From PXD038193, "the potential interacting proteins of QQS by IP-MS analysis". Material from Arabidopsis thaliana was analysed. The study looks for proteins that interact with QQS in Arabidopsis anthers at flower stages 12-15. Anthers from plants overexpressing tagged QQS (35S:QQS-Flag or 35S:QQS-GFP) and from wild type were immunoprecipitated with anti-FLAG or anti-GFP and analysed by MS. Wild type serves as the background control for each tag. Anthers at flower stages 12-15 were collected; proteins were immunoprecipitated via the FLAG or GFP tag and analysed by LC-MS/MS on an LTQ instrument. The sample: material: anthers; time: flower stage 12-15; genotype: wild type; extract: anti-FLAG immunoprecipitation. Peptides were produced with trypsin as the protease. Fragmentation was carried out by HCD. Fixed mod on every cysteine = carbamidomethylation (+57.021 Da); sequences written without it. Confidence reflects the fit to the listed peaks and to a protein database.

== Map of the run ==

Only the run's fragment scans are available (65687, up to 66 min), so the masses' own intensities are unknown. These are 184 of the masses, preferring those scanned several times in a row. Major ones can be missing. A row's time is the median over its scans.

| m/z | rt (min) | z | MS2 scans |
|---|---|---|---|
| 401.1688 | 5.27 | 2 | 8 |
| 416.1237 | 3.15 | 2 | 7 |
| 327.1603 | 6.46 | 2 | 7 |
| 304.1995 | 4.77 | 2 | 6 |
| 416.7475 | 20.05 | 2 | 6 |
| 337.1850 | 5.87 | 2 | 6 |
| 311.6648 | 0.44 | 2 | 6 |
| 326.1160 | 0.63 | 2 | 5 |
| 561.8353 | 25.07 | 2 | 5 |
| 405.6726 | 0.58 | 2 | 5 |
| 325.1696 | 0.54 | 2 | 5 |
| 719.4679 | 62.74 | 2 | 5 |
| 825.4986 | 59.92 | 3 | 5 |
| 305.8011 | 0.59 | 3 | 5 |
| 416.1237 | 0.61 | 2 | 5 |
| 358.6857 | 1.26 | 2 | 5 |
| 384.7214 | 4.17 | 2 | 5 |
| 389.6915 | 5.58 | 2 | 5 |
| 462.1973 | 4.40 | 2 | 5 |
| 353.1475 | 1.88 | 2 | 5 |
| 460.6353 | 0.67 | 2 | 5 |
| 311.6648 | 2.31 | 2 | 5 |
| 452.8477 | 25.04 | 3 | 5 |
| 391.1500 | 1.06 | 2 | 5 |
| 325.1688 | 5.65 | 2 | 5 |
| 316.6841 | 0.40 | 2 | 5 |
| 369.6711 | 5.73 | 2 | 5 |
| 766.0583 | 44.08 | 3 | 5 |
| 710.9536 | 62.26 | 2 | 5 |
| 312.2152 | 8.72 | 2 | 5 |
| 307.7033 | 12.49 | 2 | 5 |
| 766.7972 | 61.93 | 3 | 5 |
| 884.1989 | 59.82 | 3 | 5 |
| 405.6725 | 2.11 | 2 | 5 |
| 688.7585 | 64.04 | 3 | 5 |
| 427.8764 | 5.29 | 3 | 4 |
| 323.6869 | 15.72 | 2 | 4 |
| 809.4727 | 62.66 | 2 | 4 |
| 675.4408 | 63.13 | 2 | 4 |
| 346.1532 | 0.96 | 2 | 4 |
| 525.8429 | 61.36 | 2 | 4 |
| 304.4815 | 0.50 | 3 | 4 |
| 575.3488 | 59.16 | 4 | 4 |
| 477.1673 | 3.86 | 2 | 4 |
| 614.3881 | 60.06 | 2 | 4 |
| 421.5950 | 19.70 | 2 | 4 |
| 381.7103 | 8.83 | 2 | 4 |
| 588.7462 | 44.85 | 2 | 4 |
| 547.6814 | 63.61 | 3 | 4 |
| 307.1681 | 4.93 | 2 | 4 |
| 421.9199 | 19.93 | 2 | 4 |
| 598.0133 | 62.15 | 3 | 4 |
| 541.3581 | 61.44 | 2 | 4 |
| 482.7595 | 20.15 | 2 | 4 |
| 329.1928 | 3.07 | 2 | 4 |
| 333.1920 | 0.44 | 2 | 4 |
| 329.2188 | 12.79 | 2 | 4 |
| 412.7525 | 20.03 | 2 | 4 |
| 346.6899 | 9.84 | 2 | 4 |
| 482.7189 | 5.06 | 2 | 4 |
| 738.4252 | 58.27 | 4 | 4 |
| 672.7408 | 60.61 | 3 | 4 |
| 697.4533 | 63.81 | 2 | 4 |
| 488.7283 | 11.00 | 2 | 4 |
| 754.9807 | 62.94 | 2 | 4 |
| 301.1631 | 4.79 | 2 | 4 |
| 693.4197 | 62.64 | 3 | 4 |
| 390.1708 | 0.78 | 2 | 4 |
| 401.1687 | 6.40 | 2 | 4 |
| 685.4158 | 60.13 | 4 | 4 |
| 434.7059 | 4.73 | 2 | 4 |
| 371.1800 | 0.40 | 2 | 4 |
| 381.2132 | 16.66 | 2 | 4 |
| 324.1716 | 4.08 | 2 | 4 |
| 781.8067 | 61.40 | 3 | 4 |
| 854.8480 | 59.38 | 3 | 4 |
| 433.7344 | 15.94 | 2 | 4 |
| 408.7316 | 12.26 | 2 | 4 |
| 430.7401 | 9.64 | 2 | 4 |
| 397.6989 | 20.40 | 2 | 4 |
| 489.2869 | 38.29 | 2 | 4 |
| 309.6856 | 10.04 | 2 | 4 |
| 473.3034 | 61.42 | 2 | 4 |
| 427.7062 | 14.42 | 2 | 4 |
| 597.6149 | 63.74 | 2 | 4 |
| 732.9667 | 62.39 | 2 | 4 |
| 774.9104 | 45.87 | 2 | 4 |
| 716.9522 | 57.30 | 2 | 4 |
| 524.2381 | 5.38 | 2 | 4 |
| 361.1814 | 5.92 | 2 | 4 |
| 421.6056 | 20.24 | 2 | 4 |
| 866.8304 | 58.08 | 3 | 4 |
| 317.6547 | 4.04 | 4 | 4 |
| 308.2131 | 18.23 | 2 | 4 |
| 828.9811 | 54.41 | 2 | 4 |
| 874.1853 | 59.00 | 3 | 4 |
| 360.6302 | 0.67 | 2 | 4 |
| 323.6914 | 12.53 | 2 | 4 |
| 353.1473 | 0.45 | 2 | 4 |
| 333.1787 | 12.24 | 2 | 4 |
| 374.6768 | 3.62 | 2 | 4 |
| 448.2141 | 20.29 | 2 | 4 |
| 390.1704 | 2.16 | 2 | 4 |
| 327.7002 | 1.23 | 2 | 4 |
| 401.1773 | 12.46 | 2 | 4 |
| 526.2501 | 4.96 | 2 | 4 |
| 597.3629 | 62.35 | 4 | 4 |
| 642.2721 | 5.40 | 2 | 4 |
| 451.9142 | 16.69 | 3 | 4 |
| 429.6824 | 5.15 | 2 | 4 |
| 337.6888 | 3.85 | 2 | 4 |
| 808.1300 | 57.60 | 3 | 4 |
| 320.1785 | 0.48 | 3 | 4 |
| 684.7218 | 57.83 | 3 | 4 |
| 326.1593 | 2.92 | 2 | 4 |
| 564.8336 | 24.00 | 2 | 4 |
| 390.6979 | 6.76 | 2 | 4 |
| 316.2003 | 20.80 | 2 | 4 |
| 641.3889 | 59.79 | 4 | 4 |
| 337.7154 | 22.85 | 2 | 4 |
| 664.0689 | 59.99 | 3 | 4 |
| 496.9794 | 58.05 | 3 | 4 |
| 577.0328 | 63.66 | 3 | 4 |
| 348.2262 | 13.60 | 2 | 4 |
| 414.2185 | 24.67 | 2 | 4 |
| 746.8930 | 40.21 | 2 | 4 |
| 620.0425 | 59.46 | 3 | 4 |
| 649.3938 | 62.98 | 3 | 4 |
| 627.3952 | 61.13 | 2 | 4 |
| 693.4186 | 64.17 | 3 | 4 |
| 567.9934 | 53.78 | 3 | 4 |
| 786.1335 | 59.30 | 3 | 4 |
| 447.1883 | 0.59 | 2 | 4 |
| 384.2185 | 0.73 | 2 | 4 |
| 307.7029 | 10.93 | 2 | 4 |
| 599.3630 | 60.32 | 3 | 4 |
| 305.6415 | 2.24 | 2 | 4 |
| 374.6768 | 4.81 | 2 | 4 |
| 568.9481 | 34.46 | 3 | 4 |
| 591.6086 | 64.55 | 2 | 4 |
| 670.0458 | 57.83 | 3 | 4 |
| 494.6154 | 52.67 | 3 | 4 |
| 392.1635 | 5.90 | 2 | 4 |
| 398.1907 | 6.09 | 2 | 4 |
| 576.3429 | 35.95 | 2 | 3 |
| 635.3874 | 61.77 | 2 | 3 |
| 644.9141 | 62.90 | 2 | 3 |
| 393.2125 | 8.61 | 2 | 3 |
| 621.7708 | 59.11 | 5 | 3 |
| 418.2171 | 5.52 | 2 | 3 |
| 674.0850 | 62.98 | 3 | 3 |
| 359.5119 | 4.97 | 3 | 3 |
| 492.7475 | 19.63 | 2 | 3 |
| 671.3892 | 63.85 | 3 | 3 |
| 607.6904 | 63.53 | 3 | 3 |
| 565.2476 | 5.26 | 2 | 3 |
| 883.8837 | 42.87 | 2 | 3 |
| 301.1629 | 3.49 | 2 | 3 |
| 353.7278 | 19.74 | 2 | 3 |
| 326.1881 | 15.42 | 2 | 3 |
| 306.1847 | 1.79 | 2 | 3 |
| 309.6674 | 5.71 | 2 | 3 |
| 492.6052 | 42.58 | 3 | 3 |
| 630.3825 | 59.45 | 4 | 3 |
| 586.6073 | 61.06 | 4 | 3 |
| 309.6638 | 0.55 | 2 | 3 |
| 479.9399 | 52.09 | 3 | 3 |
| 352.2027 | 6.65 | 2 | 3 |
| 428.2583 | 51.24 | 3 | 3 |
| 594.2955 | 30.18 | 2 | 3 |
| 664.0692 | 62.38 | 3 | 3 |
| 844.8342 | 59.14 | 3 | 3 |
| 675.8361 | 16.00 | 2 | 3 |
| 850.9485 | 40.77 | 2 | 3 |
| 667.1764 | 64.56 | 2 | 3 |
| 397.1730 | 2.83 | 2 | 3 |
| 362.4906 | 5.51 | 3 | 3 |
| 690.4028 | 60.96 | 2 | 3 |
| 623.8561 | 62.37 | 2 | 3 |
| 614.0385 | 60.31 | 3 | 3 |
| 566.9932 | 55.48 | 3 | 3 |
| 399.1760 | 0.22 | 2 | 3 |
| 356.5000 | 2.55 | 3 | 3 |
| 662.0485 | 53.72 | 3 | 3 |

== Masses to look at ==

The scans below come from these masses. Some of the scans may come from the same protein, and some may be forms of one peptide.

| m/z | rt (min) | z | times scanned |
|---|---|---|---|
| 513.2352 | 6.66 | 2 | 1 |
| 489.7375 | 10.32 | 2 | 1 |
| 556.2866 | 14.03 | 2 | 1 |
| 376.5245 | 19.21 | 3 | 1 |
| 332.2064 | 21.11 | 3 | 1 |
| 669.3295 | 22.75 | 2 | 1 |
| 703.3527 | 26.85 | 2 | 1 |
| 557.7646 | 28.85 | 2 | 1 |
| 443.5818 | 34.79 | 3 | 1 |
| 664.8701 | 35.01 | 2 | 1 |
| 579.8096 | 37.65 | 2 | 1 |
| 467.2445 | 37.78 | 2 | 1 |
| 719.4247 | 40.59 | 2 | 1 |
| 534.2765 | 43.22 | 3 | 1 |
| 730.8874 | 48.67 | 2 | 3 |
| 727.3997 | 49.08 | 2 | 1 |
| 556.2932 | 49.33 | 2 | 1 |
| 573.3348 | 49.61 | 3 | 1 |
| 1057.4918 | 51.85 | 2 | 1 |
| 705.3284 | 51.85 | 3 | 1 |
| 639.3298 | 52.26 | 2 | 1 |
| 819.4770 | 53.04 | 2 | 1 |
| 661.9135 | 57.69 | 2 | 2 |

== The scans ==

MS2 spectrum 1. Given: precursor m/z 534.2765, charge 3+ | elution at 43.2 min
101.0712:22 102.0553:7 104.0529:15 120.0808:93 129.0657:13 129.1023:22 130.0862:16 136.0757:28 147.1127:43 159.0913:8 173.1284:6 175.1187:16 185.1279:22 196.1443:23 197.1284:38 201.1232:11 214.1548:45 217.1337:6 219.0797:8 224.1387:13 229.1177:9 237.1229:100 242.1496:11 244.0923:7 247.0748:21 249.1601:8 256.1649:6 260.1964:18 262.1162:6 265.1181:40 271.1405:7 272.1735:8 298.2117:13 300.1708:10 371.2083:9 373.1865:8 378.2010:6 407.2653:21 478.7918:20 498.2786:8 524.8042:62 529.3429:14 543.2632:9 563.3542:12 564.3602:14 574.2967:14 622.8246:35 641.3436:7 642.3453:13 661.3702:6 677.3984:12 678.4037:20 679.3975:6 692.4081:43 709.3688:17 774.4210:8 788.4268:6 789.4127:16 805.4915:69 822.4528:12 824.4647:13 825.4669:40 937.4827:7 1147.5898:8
Identified fragments: 175.12 [y1], 498.28 [y4], 774.42 [y6], 1147.59 [y9], 574.30 [y9²⁺], 622.82 [y10²⁺], 229.12 [b2], 201.12 [a2], 101.07 [Q immonium], 102.06 [E immonium], 120.08 [F immonium], 136.08 [Y immonium]
Putative peptide: IDQPPFEYLSHVR
Posterior probability: 0.99
Also possible: n/a
From: Protein-lysine N-methyltransferase AT9943_LOCUS4789 (AT9943_LOCUS4789, A0A7G2E4J1)
Likely also present: QIFNGVFLK, charge 2, m/z 533.31; its peaks: 147.11 [y1], 242.15 [b2], 260.20 [y2], 407.27 [y3], 563.35 [y5], 677.40 [y6], 824.46 [y7]

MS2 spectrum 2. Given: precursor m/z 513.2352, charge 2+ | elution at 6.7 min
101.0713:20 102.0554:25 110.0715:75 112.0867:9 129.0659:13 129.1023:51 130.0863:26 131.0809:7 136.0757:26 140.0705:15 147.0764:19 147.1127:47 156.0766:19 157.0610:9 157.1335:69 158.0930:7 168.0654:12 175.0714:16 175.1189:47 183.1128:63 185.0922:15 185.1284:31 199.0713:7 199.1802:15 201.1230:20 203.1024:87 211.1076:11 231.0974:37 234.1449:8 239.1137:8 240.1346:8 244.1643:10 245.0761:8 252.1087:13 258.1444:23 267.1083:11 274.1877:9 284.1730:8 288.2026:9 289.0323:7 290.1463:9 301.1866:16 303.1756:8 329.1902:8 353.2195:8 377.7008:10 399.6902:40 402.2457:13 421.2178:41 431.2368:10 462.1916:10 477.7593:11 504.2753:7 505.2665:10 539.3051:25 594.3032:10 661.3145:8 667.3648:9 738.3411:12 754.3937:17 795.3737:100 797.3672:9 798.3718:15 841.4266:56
Identified fragments: 175.12 [y1], 303.18 [y2], 431.24 [y3], 594.30 [y4], 738.34 [y6], 795.37 [y7], 231.10 [b2], 158.09 [y1-NH3], 203.10 [a2], 101.07 [Q immonium], 102.06 [E immonium], 112.09 [R-NH3 immonium], 136.08 [Y immonium]
Putative peptide: TEGGSYQQR
Posterior probability: 0.99
Also possible: n/a
From: Uncharacterized protein (At2g21385, A0A654EUS8)

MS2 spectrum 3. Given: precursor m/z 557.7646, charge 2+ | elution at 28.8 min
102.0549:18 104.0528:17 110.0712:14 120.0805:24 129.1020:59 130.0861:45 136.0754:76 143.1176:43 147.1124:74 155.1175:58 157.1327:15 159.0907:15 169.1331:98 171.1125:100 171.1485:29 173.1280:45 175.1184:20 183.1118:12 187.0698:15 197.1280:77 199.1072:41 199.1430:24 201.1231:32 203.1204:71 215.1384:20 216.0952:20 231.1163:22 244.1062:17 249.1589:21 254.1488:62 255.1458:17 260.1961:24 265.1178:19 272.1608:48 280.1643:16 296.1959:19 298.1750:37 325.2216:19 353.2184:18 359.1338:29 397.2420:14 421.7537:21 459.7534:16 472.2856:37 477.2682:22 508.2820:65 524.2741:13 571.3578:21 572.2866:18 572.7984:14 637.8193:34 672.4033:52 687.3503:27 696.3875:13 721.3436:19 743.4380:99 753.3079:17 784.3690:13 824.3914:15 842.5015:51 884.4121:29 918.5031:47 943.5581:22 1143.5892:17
Identified fragments: 147.11 [y1], 721.34 [y6], 884.41 [y7], 231.12 [b2], 129.10 [y1-H2O], 130.09 [y1-NH3], 203.12 [a2], 104.05 [M immonium], 136.08 [Y immonium], 159.09 [W immonium]
Putative peptide: VMYWDSVSK
Posterior probability: 0.90
Also possible: n/a
From: Protein-lysine N-methyltransferase AT9943_LOCUS4789 (AT9943_LOCUS4789, A0A7G2E4J1)
Likely also present: TPVVMGDEPDKEILK, charge 3, m/z 557.63; its peaks: 199.11 [b2], 260.20 [y2], 298.18 [b3], 397.24 [b4], 842.50 [y7], 1143.59 [y10]

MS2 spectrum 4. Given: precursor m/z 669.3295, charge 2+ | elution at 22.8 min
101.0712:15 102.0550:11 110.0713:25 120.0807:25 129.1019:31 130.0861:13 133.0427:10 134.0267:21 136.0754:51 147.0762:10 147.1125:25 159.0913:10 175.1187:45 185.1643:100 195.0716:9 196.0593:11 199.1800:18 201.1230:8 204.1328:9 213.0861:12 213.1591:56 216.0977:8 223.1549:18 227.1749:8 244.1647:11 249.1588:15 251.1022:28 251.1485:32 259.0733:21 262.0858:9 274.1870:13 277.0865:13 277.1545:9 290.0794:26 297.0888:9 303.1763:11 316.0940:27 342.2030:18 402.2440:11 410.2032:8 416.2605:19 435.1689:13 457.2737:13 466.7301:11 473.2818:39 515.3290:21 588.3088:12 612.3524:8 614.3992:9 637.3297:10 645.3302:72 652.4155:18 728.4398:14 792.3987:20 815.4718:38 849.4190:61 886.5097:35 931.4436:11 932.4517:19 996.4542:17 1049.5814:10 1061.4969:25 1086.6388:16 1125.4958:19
Identified fragments: 175.12 [y1], 274.19 [y2], 402.24 [y3], 473.28 [y4], 588.31 [y5], 645.33 [y6], 792.40 [y7], 849.42 [y8], 996.45 [y9], 1125.50 [y10], 213.16 [b2], 342.20 [b3], 932.45 [y9-CH4SO], 1061.50 [y10-CH4SO], 185.16 [a2], 637.33 [precursor-CH4SO²⁺], 101.07 [Q immonium], 102.06 [E immonium], 120.08 [F immonium]
Putative peptide: LVEM[Oxidation]GFGDAQVR
Posterior probability: 0.99
Also possible: n/a
From: Ubiquitin-conjugating enzyme E2 27 (UBC27, Q9FI61)

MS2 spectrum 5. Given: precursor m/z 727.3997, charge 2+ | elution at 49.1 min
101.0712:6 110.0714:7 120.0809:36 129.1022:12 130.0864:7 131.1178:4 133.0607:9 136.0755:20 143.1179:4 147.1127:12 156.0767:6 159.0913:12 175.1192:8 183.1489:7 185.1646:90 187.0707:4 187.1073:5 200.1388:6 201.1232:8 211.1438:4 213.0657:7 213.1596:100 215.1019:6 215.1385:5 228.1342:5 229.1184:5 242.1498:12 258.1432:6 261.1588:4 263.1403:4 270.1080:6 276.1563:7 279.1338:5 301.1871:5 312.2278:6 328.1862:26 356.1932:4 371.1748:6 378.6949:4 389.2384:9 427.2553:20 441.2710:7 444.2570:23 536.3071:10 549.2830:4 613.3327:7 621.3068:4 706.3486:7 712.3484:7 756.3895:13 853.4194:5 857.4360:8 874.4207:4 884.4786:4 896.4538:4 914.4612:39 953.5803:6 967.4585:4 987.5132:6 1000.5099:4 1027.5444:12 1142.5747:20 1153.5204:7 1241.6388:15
Identified fragments: 147.11 [y1], 276.16 [y2], 389.24 [y3], 536.31 [y4], 756.39 [y6], 857.44 [y7], 914.46 [y8], 1027.54 [y9], 1142.57 [y10], 1241.64 [y11], 213.16 [b2], 312.23 [b3], 427.26 [b4], 129.10 [y1-H2O], 130.09 [y1-NH3], 258.14 [y2-H2O], 896.45 [y8-H2O], 185.16 [a2], 187.11 [int. VD-CO], 201.12 [int. DI-CO], 215.10 [int. VD], 229.12 [int. DI], 261.16 [int. FI], 328.19 [int. LVD], 441.27 [int. LVDI], 120.08 [F immonium], 136.08 [Y immonium]
Putative peptide: VLVDIGTGYFIEK
Posterior probability: 0.99
Also possible: n/a
From: Prefoldin subunit 5 (PFD5, P57742)

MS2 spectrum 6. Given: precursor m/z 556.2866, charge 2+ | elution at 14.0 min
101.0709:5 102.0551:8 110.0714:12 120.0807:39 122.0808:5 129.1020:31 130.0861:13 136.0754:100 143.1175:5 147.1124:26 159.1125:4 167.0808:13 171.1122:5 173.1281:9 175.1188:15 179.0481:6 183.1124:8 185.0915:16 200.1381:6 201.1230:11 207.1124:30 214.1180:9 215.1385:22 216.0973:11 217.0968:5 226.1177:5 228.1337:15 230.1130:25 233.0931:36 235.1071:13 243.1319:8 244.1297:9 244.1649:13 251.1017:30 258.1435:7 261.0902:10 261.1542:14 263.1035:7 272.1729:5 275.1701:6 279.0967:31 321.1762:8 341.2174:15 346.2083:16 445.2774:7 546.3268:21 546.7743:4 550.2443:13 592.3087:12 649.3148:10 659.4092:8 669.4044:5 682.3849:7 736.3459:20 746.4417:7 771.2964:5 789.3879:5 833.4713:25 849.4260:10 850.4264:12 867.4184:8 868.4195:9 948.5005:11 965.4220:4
Identified fragments: 147.11 [y1], 275.17 [y2], 346.21 [y3], 445.28 [y4], 546.33 [y5], 659.41 [y6], 746.44 [y7], 833.47 [y8], 948.50 [y9], 279.10 [b2], 129.10 [y1-H2O], 130.09 [y1-NH3], 258.14 [y2-NH3], 261.09 [b2-H2O], 251.10 [a2], 101.07 [Q immonium], 136.08 [Y immonium]
Putative peptide: YDSSITVAQK
Posterior probability: 0.99
Also possible: n/a
From: Endoglucanase 19 (At4g11050, Q8L7I0) (or a close relative)

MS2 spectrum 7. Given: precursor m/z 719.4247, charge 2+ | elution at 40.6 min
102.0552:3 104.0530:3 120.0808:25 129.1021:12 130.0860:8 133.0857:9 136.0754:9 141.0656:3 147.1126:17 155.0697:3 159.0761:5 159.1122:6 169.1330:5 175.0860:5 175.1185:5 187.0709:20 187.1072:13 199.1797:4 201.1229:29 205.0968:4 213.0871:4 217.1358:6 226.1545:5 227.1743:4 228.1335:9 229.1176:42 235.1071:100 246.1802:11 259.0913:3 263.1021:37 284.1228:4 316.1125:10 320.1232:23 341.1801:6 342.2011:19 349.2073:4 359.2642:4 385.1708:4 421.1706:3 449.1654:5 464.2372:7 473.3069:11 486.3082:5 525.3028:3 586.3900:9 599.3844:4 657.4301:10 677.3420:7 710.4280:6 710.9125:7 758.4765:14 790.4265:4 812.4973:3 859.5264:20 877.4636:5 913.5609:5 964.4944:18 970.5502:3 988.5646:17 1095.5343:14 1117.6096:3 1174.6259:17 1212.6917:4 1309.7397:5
Identified fragments: 175.12 [y1], 486.31 [y4], 599.38 [y5], 812.50 [y7], 1212.69 [y11], 1309.74 [y12], 226.15 [b2], 341.18 [b3], 525.30 [b5], 710.43 [precursor-H2O²⁺], 710.91 [precursor-NH3²⁺]
Putative peptide: KPDALTNVLPTLR
Posterior probability: 0.90
Also possible: n/a
From: At1g70770 (F15H11.2, Q9S791)

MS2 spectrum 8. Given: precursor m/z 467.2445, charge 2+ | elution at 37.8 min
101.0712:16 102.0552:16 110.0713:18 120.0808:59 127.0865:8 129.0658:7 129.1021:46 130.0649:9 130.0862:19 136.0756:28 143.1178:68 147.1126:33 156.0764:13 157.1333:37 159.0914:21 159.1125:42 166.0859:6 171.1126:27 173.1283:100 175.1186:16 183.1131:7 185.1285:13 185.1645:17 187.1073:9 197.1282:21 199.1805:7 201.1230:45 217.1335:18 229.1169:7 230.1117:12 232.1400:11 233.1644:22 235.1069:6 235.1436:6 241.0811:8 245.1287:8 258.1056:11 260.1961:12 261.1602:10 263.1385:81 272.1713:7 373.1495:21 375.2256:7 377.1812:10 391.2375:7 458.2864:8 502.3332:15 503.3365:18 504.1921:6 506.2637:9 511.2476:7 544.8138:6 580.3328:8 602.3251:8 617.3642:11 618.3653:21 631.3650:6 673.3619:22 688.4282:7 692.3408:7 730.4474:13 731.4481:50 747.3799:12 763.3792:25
Identified fragments: 147.11 [y1], 260.20 [y2], 391.24 [y3], 506.26 [y4], 692.34 [y5], 763.38 [y6], 171.11 [b2], 129.10 [y1-H2O], 130.09 [y1-NH3], 143.12 [a2], 159.09 [W immonium]
Putative peptide: AVAWDMLK
Posterior probability: 0.99
Also possible: n/a
From: Leucine carboxyl methyltransferase 1 homolog (LCMT1, Q8VY08)

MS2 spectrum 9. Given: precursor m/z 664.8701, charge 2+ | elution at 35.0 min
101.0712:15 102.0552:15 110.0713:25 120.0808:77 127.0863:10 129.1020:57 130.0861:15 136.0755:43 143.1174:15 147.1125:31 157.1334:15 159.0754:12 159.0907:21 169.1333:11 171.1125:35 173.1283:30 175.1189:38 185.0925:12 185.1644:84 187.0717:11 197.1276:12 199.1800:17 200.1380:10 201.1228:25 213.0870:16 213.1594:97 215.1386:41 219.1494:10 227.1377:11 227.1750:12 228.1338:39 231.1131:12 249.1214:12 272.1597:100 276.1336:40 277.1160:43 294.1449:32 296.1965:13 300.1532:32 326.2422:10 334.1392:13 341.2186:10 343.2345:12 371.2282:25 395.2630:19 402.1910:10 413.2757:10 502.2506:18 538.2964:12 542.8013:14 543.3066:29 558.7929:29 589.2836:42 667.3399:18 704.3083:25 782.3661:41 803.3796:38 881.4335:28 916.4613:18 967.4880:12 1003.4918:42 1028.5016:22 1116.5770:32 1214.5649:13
Identified fragments: 175.12 [y1], 589.28 [y4], 704.31 [y5], 803.38 [y6], 402.19 [y6²⁺], 916.46 [y7], 1003.49 [y8], 502.25 [y8²⁺], 1116.58 [y9], 558.79 [y9²⁺], 213.16 [b2], 326.24 [b3], 413.28 [b4], 395.26 [b4-H2O], 185.16 [a2], 110.07 [H immonium], 136.08 [Y immonium]
Putative peptide: VLLSIVDHYNR
Posterior probability: 0.99
Also possible: n/a
From: 26S proteasome non-ATPase regulatory subunit 7 homolog A (RPN8A, O24412) (or a close relative)

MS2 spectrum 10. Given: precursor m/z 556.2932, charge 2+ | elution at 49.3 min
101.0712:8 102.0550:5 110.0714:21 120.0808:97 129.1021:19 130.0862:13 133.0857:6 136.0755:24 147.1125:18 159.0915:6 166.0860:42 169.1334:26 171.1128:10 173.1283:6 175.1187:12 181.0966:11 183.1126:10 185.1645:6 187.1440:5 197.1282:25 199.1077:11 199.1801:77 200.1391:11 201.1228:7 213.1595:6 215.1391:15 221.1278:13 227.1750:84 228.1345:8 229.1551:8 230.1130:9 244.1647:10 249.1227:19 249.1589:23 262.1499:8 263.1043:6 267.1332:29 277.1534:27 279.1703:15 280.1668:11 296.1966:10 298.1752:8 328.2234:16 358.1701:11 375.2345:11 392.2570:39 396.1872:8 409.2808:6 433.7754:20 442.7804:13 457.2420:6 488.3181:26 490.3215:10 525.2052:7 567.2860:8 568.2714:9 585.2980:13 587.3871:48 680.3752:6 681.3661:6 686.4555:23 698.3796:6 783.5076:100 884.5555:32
Identified fragments: 166.09 [y1], 267.13 [y2], 228.13 [b2], 457.24 [b4], 585.30 [b5], 698.38 [b6], 249.12 [y2-H2O], 396.19 [y3-H2O], 567.29 [b5-H2O], 568.27 [b5-NH3], 680.38 [b6-H2O], 101.07 [a1], 200.14 [a2], 358.17 [int. TQQ], 120.08 [F immonium]
Putative peptide: QVTQQIFTF
Posterior probability: 0.99
Also possible: n/a
From: At1g70770 (F15H11.2, Q9S791)

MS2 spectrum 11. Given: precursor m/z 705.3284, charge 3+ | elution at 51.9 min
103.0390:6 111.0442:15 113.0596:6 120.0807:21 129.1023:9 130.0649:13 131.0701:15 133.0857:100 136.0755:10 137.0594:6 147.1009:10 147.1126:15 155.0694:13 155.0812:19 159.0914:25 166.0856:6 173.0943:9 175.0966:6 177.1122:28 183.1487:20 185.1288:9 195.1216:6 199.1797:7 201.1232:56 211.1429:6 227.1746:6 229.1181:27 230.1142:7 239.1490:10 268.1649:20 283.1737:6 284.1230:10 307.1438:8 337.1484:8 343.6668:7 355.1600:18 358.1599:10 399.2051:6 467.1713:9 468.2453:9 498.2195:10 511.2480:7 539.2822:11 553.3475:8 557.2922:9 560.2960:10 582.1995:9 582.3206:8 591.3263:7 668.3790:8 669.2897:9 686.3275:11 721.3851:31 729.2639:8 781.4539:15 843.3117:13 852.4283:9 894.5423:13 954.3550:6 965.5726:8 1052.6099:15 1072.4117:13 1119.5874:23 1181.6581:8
Identified fragments: 147.11 [y1], 307.14 [y2], 467.17 [y3], 582.20 [y4], 729.26 [y5], 843.31 [y6], 1072.41 [y8], 557.29 [b6], 129.10 [y1-H2O], 954.36 [y7-NH3], 284.12 [b3-H2O], 355.16 [b4-H2O], 468.25 [b5-H2O], 539.28 [b6-H2O], 173.09 [a2], 120.08 [F immonium], 159.09 [W immonium]
Putative peptide: EATAIAIWSVTQNFDCCK
Posterior probability: 0.90
Also possible: n/a
From: At1g70770 (F15H11.2, Q9S791)
Likely also present: QIGINCPIVPGIMPISNYK, charge 3, m/z 705.38; its peaks: 511.25 [y4], 686.33 [b6], 721.39 [y6], 852.43 [y7], 1119.59 [y10]

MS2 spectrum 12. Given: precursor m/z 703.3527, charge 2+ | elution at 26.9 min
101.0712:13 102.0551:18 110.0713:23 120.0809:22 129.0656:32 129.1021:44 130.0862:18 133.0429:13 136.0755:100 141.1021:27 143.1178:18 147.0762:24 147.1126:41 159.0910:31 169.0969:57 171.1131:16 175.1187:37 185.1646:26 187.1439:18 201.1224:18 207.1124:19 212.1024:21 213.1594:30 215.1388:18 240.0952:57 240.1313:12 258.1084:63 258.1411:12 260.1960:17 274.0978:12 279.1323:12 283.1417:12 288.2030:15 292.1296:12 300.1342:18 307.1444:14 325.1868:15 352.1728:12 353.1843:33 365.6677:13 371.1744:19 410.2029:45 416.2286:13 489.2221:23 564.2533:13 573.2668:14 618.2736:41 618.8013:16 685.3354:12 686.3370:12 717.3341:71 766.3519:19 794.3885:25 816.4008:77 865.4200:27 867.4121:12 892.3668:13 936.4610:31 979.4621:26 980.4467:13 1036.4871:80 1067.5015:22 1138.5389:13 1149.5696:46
Identified fragments: 147.11 [y1], 794.39 [y7], 865.42 [y8], 936.46 [y9], 1067.50 [y10], 1138.54 [y11], 171.11 [b2], 129.10 [y1-H2O], 130.09 [y1-NH3], 143.12 [a2], 133.04 [C(cam) immonium]
Putative peptide: VAPAMAAGCTMVVK
Posterior probability: 0.90
Also possible: n/a
From: Aldehyde dehydrogenase family 2 member C4 (ALDH2C4, Q56YU0)

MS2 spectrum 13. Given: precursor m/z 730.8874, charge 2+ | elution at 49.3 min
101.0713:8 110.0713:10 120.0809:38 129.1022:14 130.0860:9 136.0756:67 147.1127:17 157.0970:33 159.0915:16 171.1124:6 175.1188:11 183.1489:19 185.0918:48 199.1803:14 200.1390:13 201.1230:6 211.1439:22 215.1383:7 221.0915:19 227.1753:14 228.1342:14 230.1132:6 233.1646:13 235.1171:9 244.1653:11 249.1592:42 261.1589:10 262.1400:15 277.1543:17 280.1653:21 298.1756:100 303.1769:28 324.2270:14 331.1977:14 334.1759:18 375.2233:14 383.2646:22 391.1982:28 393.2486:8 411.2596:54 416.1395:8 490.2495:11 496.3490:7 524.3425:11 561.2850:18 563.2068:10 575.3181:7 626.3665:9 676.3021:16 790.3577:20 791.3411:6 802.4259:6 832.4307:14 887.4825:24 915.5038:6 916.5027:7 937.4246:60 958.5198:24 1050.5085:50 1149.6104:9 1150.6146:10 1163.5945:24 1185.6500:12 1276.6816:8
Identified fragments: 147.11 [y1], 262.14 [y2], 375.22 [y3], 490.25 [y4], 561.29 [y5], 790.36 [y7], 937.42 [y8], 1050.51 [y9], 1163.59 [y10], 1276.68 [y11], 185.09 [b2], 298.18 [b3], 411.26 [b4], 524.34 [b5], 129.10 [y1-H2O], 130.09 [y1-NH3], 280.17 [b3-H2O], 393.25 [b4-H2O], 157.10 [a2], 383.26 [a4], 496.35 [a5], 183.15 [int. PL-CO], 199.18 [int. LL-CO], 211.14 [int. PL], 227.18 [int. LL], 233.16 [int. IF-CO], 261.16 [int. IF], 324.23 [int. PLL], 416.14 [int. NDAD], 120.08 [F immonium]
Putative peptide: SPLLIFNDADIDK
Posterior probability: 0.99
Also possible: n/a
From: Aldehyde dehydrogenase family 2 member C4 (ALDH2C4, Q56YU0)

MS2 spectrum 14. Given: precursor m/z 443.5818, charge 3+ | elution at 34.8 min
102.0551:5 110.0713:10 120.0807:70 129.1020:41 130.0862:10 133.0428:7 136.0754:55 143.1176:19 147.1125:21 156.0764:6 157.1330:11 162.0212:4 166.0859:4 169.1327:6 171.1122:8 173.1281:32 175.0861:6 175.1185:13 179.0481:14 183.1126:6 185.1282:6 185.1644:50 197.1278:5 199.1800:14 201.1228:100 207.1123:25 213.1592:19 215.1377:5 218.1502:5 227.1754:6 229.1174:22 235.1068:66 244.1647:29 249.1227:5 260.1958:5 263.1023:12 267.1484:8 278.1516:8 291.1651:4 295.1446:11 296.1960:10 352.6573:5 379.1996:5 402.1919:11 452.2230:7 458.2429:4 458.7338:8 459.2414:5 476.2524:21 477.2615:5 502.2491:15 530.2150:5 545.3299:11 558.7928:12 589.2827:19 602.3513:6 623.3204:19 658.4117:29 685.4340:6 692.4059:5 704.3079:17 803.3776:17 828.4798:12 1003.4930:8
Same neutral mass as scan 9, in a different charge state and at about the same time. Shared peaks include scan 9's y1, y4, y5, y6, y6²⁺, y8, y8²⁺ and y9²⁺.
Identified fragments: 175.12 [y1], 452.22 [y3], 589.28 [y4], 295.14 [y4²⁺], 704.31 [y5], 352.66 [y5²⁺], 803.38 [y6], 402.19 [y6²⁺], 458.73 [y7²⁺], 1003.49 [y8], 502.25 [y8²⁺], 558.79 [y9²⁺], 213.16 [b2], 185.16 [a2], 110.07 [H immonium], 136.08 [Y immonium]
Putative peptide: VLLSIVDHYNR
Posterior probability: 0.99
Also possible: n/a
From: 26S proteasome non-ATPase regulatory subunit 7 homolog A (RPN8A, O24412) (or a close relative)

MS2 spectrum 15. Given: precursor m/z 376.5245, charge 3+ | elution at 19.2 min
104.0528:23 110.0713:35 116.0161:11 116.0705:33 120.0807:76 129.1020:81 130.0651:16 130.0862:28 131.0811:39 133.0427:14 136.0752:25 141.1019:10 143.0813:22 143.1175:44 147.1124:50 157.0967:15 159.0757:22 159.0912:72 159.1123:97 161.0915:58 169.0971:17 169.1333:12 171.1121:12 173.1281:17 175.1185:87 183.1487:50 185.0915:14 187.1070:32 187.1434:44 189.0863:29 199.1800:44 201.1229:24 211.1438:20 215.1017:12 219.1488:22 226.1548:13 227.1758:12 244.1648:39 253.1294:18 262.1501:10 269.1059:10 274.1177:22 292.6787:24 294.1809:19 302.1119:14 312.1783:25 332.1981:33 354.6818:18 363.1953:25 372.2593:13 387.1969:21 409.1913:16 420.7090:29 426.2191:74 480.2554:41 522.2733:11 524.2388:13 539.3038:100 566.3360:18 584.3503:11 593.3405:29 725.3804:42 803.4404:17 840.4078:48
Identified fragments: 175.12 [y1], 312.18 [y2], 426.22 [y3], 539.30 [y4], 725.38 [y5], 363.20 [y5²⁺], 840.41 [y6], 420.71 [y6²⁺], 189.09 [b2], 409.19 [y3-NH3], 522.27 [y4-NH3], 354.68 [y5-NH3²⁺], 161.09 [a2], 110.07 [H immonium], 159.09 [W immonium]
Putative peptide: TSVDWINHR
Posterior probability: 0.99
Also possible: n/a
From: At1g70770 (F15H11.2, Q9S791)

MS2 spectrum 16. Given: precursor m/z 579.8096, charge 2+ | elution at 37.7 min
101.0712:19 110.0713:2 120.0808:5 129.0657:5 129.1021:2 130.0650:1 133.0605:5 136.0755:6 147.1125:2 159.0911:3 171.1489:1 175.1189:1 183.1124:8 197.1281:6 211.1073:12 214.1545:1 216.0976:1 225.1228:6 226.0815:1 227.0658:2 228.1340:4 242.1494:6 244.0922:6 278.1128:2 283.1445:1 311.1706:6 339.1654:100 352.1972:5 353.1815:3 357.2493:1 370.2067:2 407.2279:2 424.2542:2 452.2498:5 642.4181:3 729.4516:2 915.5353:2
Identified fragments: 147.11 [y1], 642.42 [y6], 729.45 [y7], 915.54 [y8], 244.09 [b2], 129.10 [y1-H2O], 226.08 [b2-H2O], 227.07 [b2-NH3], 216.10 [a2], 101.07 [Q immonium], 159.09 [W immonium]
Putative peptide: DQWSPALTLK
Posterior probability: 0.90
Also possible: n/a
From: Ubiquitin-conjugating enzyme E2 27 (UBC27, Q9FI61)

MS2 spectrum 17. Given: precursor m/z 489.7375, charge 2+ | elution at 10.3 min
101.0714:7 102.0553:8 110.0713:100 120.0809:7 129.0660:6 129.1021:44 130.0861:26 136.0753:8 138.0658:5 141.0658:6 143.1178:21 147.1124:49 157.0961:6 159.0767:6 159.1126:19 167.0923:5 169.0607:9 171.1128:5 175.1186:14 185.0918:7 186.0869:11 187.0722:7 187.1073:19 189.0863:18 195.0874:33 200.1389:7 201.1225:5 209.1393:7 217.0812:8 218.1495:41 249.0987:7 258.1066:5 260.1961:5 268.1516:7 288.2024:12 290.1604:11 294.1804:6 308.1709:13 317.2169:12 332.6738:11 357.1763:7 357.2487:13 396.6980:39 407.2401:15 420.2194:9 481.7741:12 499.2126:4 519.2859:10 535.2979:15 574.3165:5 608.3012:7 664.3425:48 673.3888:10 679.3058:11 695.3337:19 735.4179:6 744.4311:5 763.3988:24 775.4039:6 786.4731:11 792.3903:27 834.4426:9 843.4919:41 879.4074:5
Identified fragments: 175.12 [y1], 420.22 [y4], 519.29 [y5], 679.31 [y6], 792.39 [y7], 396.70 [y7²⁺], 187.07 [b2], 169.06 [b2-H2O], 159.08 [a2], 102.06 [E immonium]
Putative peptide: GEICVASSR
Posterior probability: 0.90
Also possible: n/a
From: Aldehyde dehydrogenase family 2 member C4 (ALDH2C4, Q56YU0)

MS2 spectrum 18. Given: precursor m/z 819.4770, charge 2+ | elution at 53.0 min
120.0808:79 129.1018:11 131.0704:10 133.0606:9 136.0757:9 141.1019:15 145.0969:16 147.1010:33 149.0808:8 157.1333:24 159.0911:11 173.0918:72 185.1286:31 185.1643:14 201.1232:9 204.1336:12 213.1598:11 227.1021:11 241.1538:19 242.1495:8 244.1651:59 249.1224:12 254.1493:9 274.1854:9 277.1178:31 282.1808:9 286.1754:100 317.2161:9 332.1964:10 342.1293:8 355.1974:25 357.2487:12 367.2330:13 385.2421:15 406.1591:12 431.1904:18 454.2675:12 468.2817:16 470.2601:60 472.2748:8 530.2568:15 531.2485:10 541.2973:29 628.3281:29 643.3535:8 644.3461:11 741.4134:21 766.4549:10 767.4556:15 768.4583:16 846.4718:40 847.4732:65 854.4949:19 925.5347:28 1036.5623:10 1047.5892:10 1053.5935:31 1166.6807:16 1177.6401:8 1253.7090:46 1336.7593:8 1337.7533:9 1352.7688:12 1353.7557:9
Identified fragments: 244.17 [y2], 470.26 [y4], 541.30 [y5], 628.33 [y6], 741.41 [y7], 854.49 [y8], 925.53 [y9], 1053.59 [y10], 1166.68 [y11], 1253.71 [y12], 1352.77 [y13], 173.09 [b2], 286.18 [b3], 385.24 [b4], 472.27 [b5], 129.10 [y1-H2O], 355.20 [y3-H2O], 1036.56 [y10-NH3], 367.23 [b4-H2O], 454.27 [b5-H2O], 145.10 [a2], 357.25 [a4], 157.13 [int. AL-CO], 185.13 [int. AL], 185.16 [int. LV-CO], 201.12 [int. SI], 213.16 [int. LV], 227.10 [int. PE], 242.15 [int. IQ]
Putative peptide: TALVSIQALLSAPEPK
Posterior probability: 0.99
Also possible: n/a
From: Ubiquitin-conjugating enzyme E2 27 (UBC27, Q9FI61)

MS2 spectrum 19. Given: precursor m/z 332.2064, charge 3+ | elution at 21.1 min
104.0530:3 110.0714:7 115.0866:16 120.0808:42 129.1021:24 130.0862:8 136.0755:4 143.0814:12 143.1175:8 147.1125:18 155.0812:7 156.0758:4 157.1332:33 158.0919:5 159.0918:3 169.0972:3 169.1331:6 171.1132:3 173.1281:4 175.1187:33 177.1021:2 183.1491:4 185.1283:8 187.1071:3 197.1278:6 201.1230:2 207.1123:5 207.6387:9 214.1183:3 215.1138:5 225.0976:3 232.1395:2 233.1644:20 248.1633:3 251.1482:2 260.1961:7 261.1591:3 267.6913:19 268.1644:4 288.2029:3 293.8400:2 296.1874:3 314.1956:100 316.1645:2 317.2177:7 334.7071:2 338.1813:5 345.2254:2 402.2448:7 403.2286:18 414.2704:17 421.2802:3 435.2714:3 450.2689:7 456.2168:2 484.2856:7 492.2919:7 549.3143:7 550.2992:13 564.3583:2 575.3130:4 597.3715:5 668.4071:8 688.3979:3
Identified fragments: 147.11 [y1], 260.20 [y2], 484.29 [y4], 597.37 [y5], 668.41 [y6], 334.71 [y6²⁺], 185.13 [b2], 129.10 [y1-H2O], 130.09 [y1-NH3], 157.13 [a2], 110.07 [H immonium]
Putative peptide: AIAAAISHLK
Posterior probability: 0.99
Also possible: n/a
From: E3 UFM1-protein ligase 1 homolog (At3g46220, Q9LX73)

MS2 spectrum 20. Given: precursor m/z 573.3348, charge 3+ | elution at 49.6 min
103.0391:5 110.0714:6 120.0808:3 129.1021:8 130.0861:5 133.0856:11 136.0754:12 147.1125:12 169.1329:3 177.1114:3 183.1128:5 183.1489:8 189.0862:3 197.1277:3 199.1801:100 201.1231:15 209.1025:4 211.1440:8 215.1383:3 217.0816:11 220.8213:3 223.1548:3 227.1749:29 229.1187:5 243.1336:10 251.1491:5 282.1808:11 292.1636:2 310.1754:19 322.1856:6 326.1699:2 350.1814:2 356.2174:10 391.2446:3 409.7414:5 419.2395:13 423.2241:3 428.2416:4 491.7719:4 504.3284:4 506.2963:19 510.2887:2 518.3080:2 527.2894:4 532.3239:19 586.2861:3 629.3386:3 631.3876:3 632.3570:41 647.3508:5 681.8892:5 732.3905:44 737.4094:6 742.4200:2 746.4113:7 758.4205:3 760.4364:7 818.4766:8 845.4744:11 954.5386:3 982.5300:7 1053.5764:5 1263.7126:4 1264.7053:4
Identified fragments: 147.11 [y1], 310.18 [y2], 506.30 [y4], 732.39 [y6], 845.47 [y7], 982.53 [y8], 491.77 [y8²⁺], 1053.58 [y9], 527.29 [y9²⁺], 1263.71 [y11], 632.36 [y11²⁺], 681.89 [y12²⁺], 746.41 [y13²⁺], 227.17 [b2], 356.22 [b3], 129.10 [y1-H2O], 130.09 [y1-NH3], 292.16 [y2-H2O], 737.41 [y13-H2O²⁺], 199.18 [a2], 169.13 [int. VP-CO], 183.15 [int. PL-CO], 197.13 [int. VP], 201.12 [int. EV-CO], 209.10 [int. AH], 211.14 [int. PL], 215.14 [int. IE-CO], 223.15 [int. HI-CO], 229.12 [int. EV], 243.13 [int. IE], 251.15 [int. HI], 282.18 [int. PLA], 322.19 [int. LAH], 326.17 [int. EVP], 419.24 [int. PLAH], 423.22 [int. PEPV], 532.32 [int. PLAHI], 586.29 [int. PEPVY], 110.07 [H immonium], 136.08 [Y immonium], 1264.71 [y11 iso1]
Putative peptide: LIEVPLAHIPEPVYK
Posterior probability: 0.99
Also possible: n/a
From: At1g70770 (F15H11.2, Q9S791)

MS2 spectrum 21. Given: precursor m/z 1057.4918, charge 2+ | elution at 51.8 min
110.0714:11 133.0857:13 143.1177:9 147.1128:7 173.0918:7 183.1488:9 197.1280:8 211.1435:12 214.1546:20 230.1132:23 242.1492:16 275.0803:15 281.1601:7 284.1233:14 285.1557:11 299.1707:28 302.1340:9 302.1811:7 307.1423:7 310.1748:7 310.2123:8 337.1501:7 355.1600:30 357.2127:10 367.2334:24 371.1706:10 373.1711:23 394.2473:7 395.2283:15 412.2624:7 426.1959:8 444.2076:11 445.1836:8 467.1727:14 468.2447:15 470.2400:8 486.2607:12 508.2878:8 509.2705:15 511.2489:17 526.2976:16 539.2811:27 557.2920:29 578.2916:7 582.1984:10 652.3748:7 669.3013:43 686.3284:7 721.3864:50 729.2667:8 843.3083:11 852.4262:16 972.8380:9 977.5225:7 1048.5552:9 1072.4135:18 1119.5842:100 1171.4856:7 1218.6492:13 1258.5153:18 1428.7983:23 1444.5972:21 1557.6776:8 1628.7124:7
The same neutral mass as scan 11, at another charge and at about the same time. Shared peaks include that scan's b6, y1, y2, y3, y4, y5, y6 and y8.
Identified fragments: 147.11 [y1], 307.14 [y2], 467.17 [y3], 582.20 [y4], 729.27 [y5], 843.31 [y6], 1072.41 [y8], 1171.49 [y9], 1258.52 [y10], 1444.60 [y11], 1557.68 [y12], 1628.71 [y13], 302.13 [b3], 373.17 [b4], 557.29 [b6], 284.12 [b3-H2O], 355.16 [b4-H2O], 468.24 [b5-H2O], 539.28 [b6-H2O], 173.09 [a2], 357.21 [int. ATAI]
Putative peptide: EATAIAIWSVTQNFDCCK
Posterior probability: 0.99
Also possible: n/a
From: At1g70770 (F15H11.2, Q9S791)
Likely also present: QIGINCPIVPGIMPISNYK, charge 2, m/z 1057.56; its peaks: 242.15 [b2], 299.17 [b3], 310.17 [y2], 511.25 [y4], 526.30 [b5], 686.33 [b6], 721.39 [y6], 852.43 [y7], 1119.58 [y10], 1218.65 [y11]

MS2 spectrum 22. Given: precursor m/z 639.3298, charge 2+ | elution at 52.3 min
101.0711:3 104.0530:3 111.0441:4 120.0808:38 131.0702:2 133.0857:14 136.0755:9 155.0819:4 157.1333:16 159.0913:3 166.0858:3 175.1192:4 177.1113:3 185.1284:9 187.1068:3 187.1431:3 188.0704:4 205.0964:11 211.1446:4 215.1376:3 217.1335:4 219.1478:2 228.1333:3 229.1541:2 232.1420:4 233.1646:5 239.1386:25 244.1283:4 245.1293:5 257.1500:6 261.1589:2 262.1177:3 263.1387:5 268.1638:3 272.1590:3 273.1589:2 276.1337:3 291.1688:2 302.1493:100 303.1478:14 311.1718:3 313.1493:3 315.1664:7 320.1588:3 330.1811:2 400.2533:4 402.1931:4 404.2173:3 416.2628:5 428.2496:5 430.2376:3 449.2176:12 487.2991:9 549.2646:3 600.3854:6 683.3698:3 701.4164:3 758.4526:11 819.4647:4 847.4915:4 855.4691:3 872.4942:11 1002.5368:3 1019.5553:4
Identified fragments: 205.10 [y1], 302.15 [y2], 449.22 [y3], 185.13 [b2], 272.16 [b3], 428.25 [b5], 311.17 [b4-H2O], 683.37 [b8-H2O], 157.13 [a2], 400.25 [a5], 187.11 [int. VS], 217.13 [int. FP-CO], 228.13 [int. VQ], 244.13 [int. SGV], 245.13 [int. FP], 276.13 [int. QF], 315.17 [int. SVQ], 101.07 [Q immonium], 120.08 [F immonium], 159.09 [W immonium]
Putative peptide: ALSGVSSVQFPW
Posterior probability: 0.99
Also possible: n/a
From: At1g70770 (F15H11.2, Q9S791)

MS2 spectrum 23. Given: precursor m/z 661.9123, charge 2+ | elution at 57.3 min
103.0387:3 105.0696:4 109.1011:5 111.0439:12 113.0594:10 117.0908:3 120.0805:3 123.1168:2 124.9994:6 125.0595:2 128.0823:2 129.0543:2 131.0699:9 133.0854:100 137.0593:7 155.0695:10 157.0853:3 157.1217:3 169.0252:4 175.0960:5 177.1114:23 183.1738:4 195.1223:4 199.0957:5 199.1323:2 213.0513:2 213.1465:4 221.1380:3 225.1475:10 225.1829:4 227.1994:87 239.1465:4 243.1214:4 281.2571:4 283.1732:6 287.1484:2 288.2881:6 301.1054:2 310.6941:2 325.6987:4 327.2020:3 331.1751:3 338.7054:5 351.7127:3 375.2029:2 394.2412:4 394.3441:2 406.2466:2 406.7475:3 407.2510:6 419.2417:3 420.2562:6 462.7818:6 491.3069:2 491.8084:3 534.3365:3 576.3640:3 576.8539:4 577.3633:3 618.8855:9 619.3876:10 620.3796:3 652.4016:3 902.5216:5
Identified fragments: none made
Putative peptide: not identified

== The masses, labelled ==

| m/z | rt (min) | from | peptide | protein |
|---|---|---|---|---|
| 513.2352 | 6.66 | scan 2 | TEGGSYQQR | Uncharacterized protein (A0A654EUS8) |
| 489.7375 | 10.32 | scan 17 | GEICVASSR | ALDH2C4 |
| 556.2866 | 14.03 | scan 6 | YDSSITVAQK | At4g11050 (or a close relative) |
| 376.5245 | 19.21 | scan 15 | TSVDWINHR | F15H11.2 |
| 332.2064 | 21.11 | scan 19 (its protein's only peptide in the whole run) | AIAAAISHLK | At3g46220 (rests on one peptide) |
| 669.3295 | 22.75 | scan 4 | LVEM[Oxidation]GFGDAQVR | UBC27 |
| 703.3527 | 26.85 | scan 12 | VAPAMAAGCTMVVK | ALDH2C4 |
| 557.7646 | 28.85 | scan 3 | VMYWDSVSK | Protein-lysine N-methyltransferase AT9943_LOCUS4789 (A0A7G2E4J1) |
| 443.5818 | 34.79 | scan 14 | VLLSIVDHYNR | RPN8A (or a close relative) |
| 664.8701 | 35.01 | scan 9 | VLLSIVDHYNR | RPN8A (or a close relative) |
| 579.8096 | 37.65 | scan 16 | DQWSPALTLK | UBC27 |
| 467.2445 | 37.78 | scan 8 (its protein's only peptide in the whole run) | AVAWDMLK | LCMT1 (rests on one peptide) |
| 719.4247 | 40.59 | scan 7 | KPDALTNVLPTLR | F15H11.2 |
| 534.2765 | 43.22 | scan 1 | IDQPPFEYLSHVR | Protein-lysine N-methyltransferase AT9943_LOCUS4789 (A0A7G2E4J1) |
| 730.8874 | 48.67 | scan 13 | SPLLIFNDADIDK | ALDH2C4 |
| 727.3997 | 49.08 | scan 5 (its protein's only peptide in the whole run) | VLVDIGTGYFIEK | PFD5 (rests on one peptide) |
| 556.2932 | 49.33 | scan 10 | QVTQQIFTF | F15H11.2 |
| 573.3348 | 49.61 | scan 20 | LIEVPLAHIPEPVYK | F15H11.2 |
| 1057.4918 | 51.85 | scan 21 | EATAIAIWSVTQNFDCCK | F15H11.2 |
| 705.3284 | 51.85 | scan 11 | EATAIAIWSVTQNFDCCK | F15H11.2 |
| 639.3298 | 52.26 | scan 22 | ALSGVSSVQFPW | F15H11.2 |
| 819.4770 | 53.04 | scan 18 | TALVSIQALLSAPEPK | UBC27 |
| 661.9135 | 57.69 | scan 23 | not assigned | - |

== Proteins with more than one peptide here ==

- Scans 1 and 3: 2 peptides of Protein-lysine N-methyltransferase AT9943_LOCUS4789 (AT9943_LOCUS4789, A0A7G2E4J1). These scans cover residues 259-267 and 323-335 of its 623 residues.
- Scans 4, 16 and 18: 3 peptides of Ubiquitin-conjugating enzyme E2 27 (UBC27, Q9FI61). These scans cover residues 94-119 and 161-172 of its 192 residues.
- Scans 7, 10, 11, 15, 20, 21 and 22: 6 peptides of At1g70770 (F15H11.2, Q9S791). These scans cover residues 180-191, 203-226, 282-294, 426-434 and 449-466 of its 610 residues.
- Scans 12, 13 and 17: 3 peptides of Aldehyde dehydrogenase family 2 member C4 (ALDH2C4, Q56YU0). These scans cover residues 179-192, 273-285 and 299-307 of its 501 residues.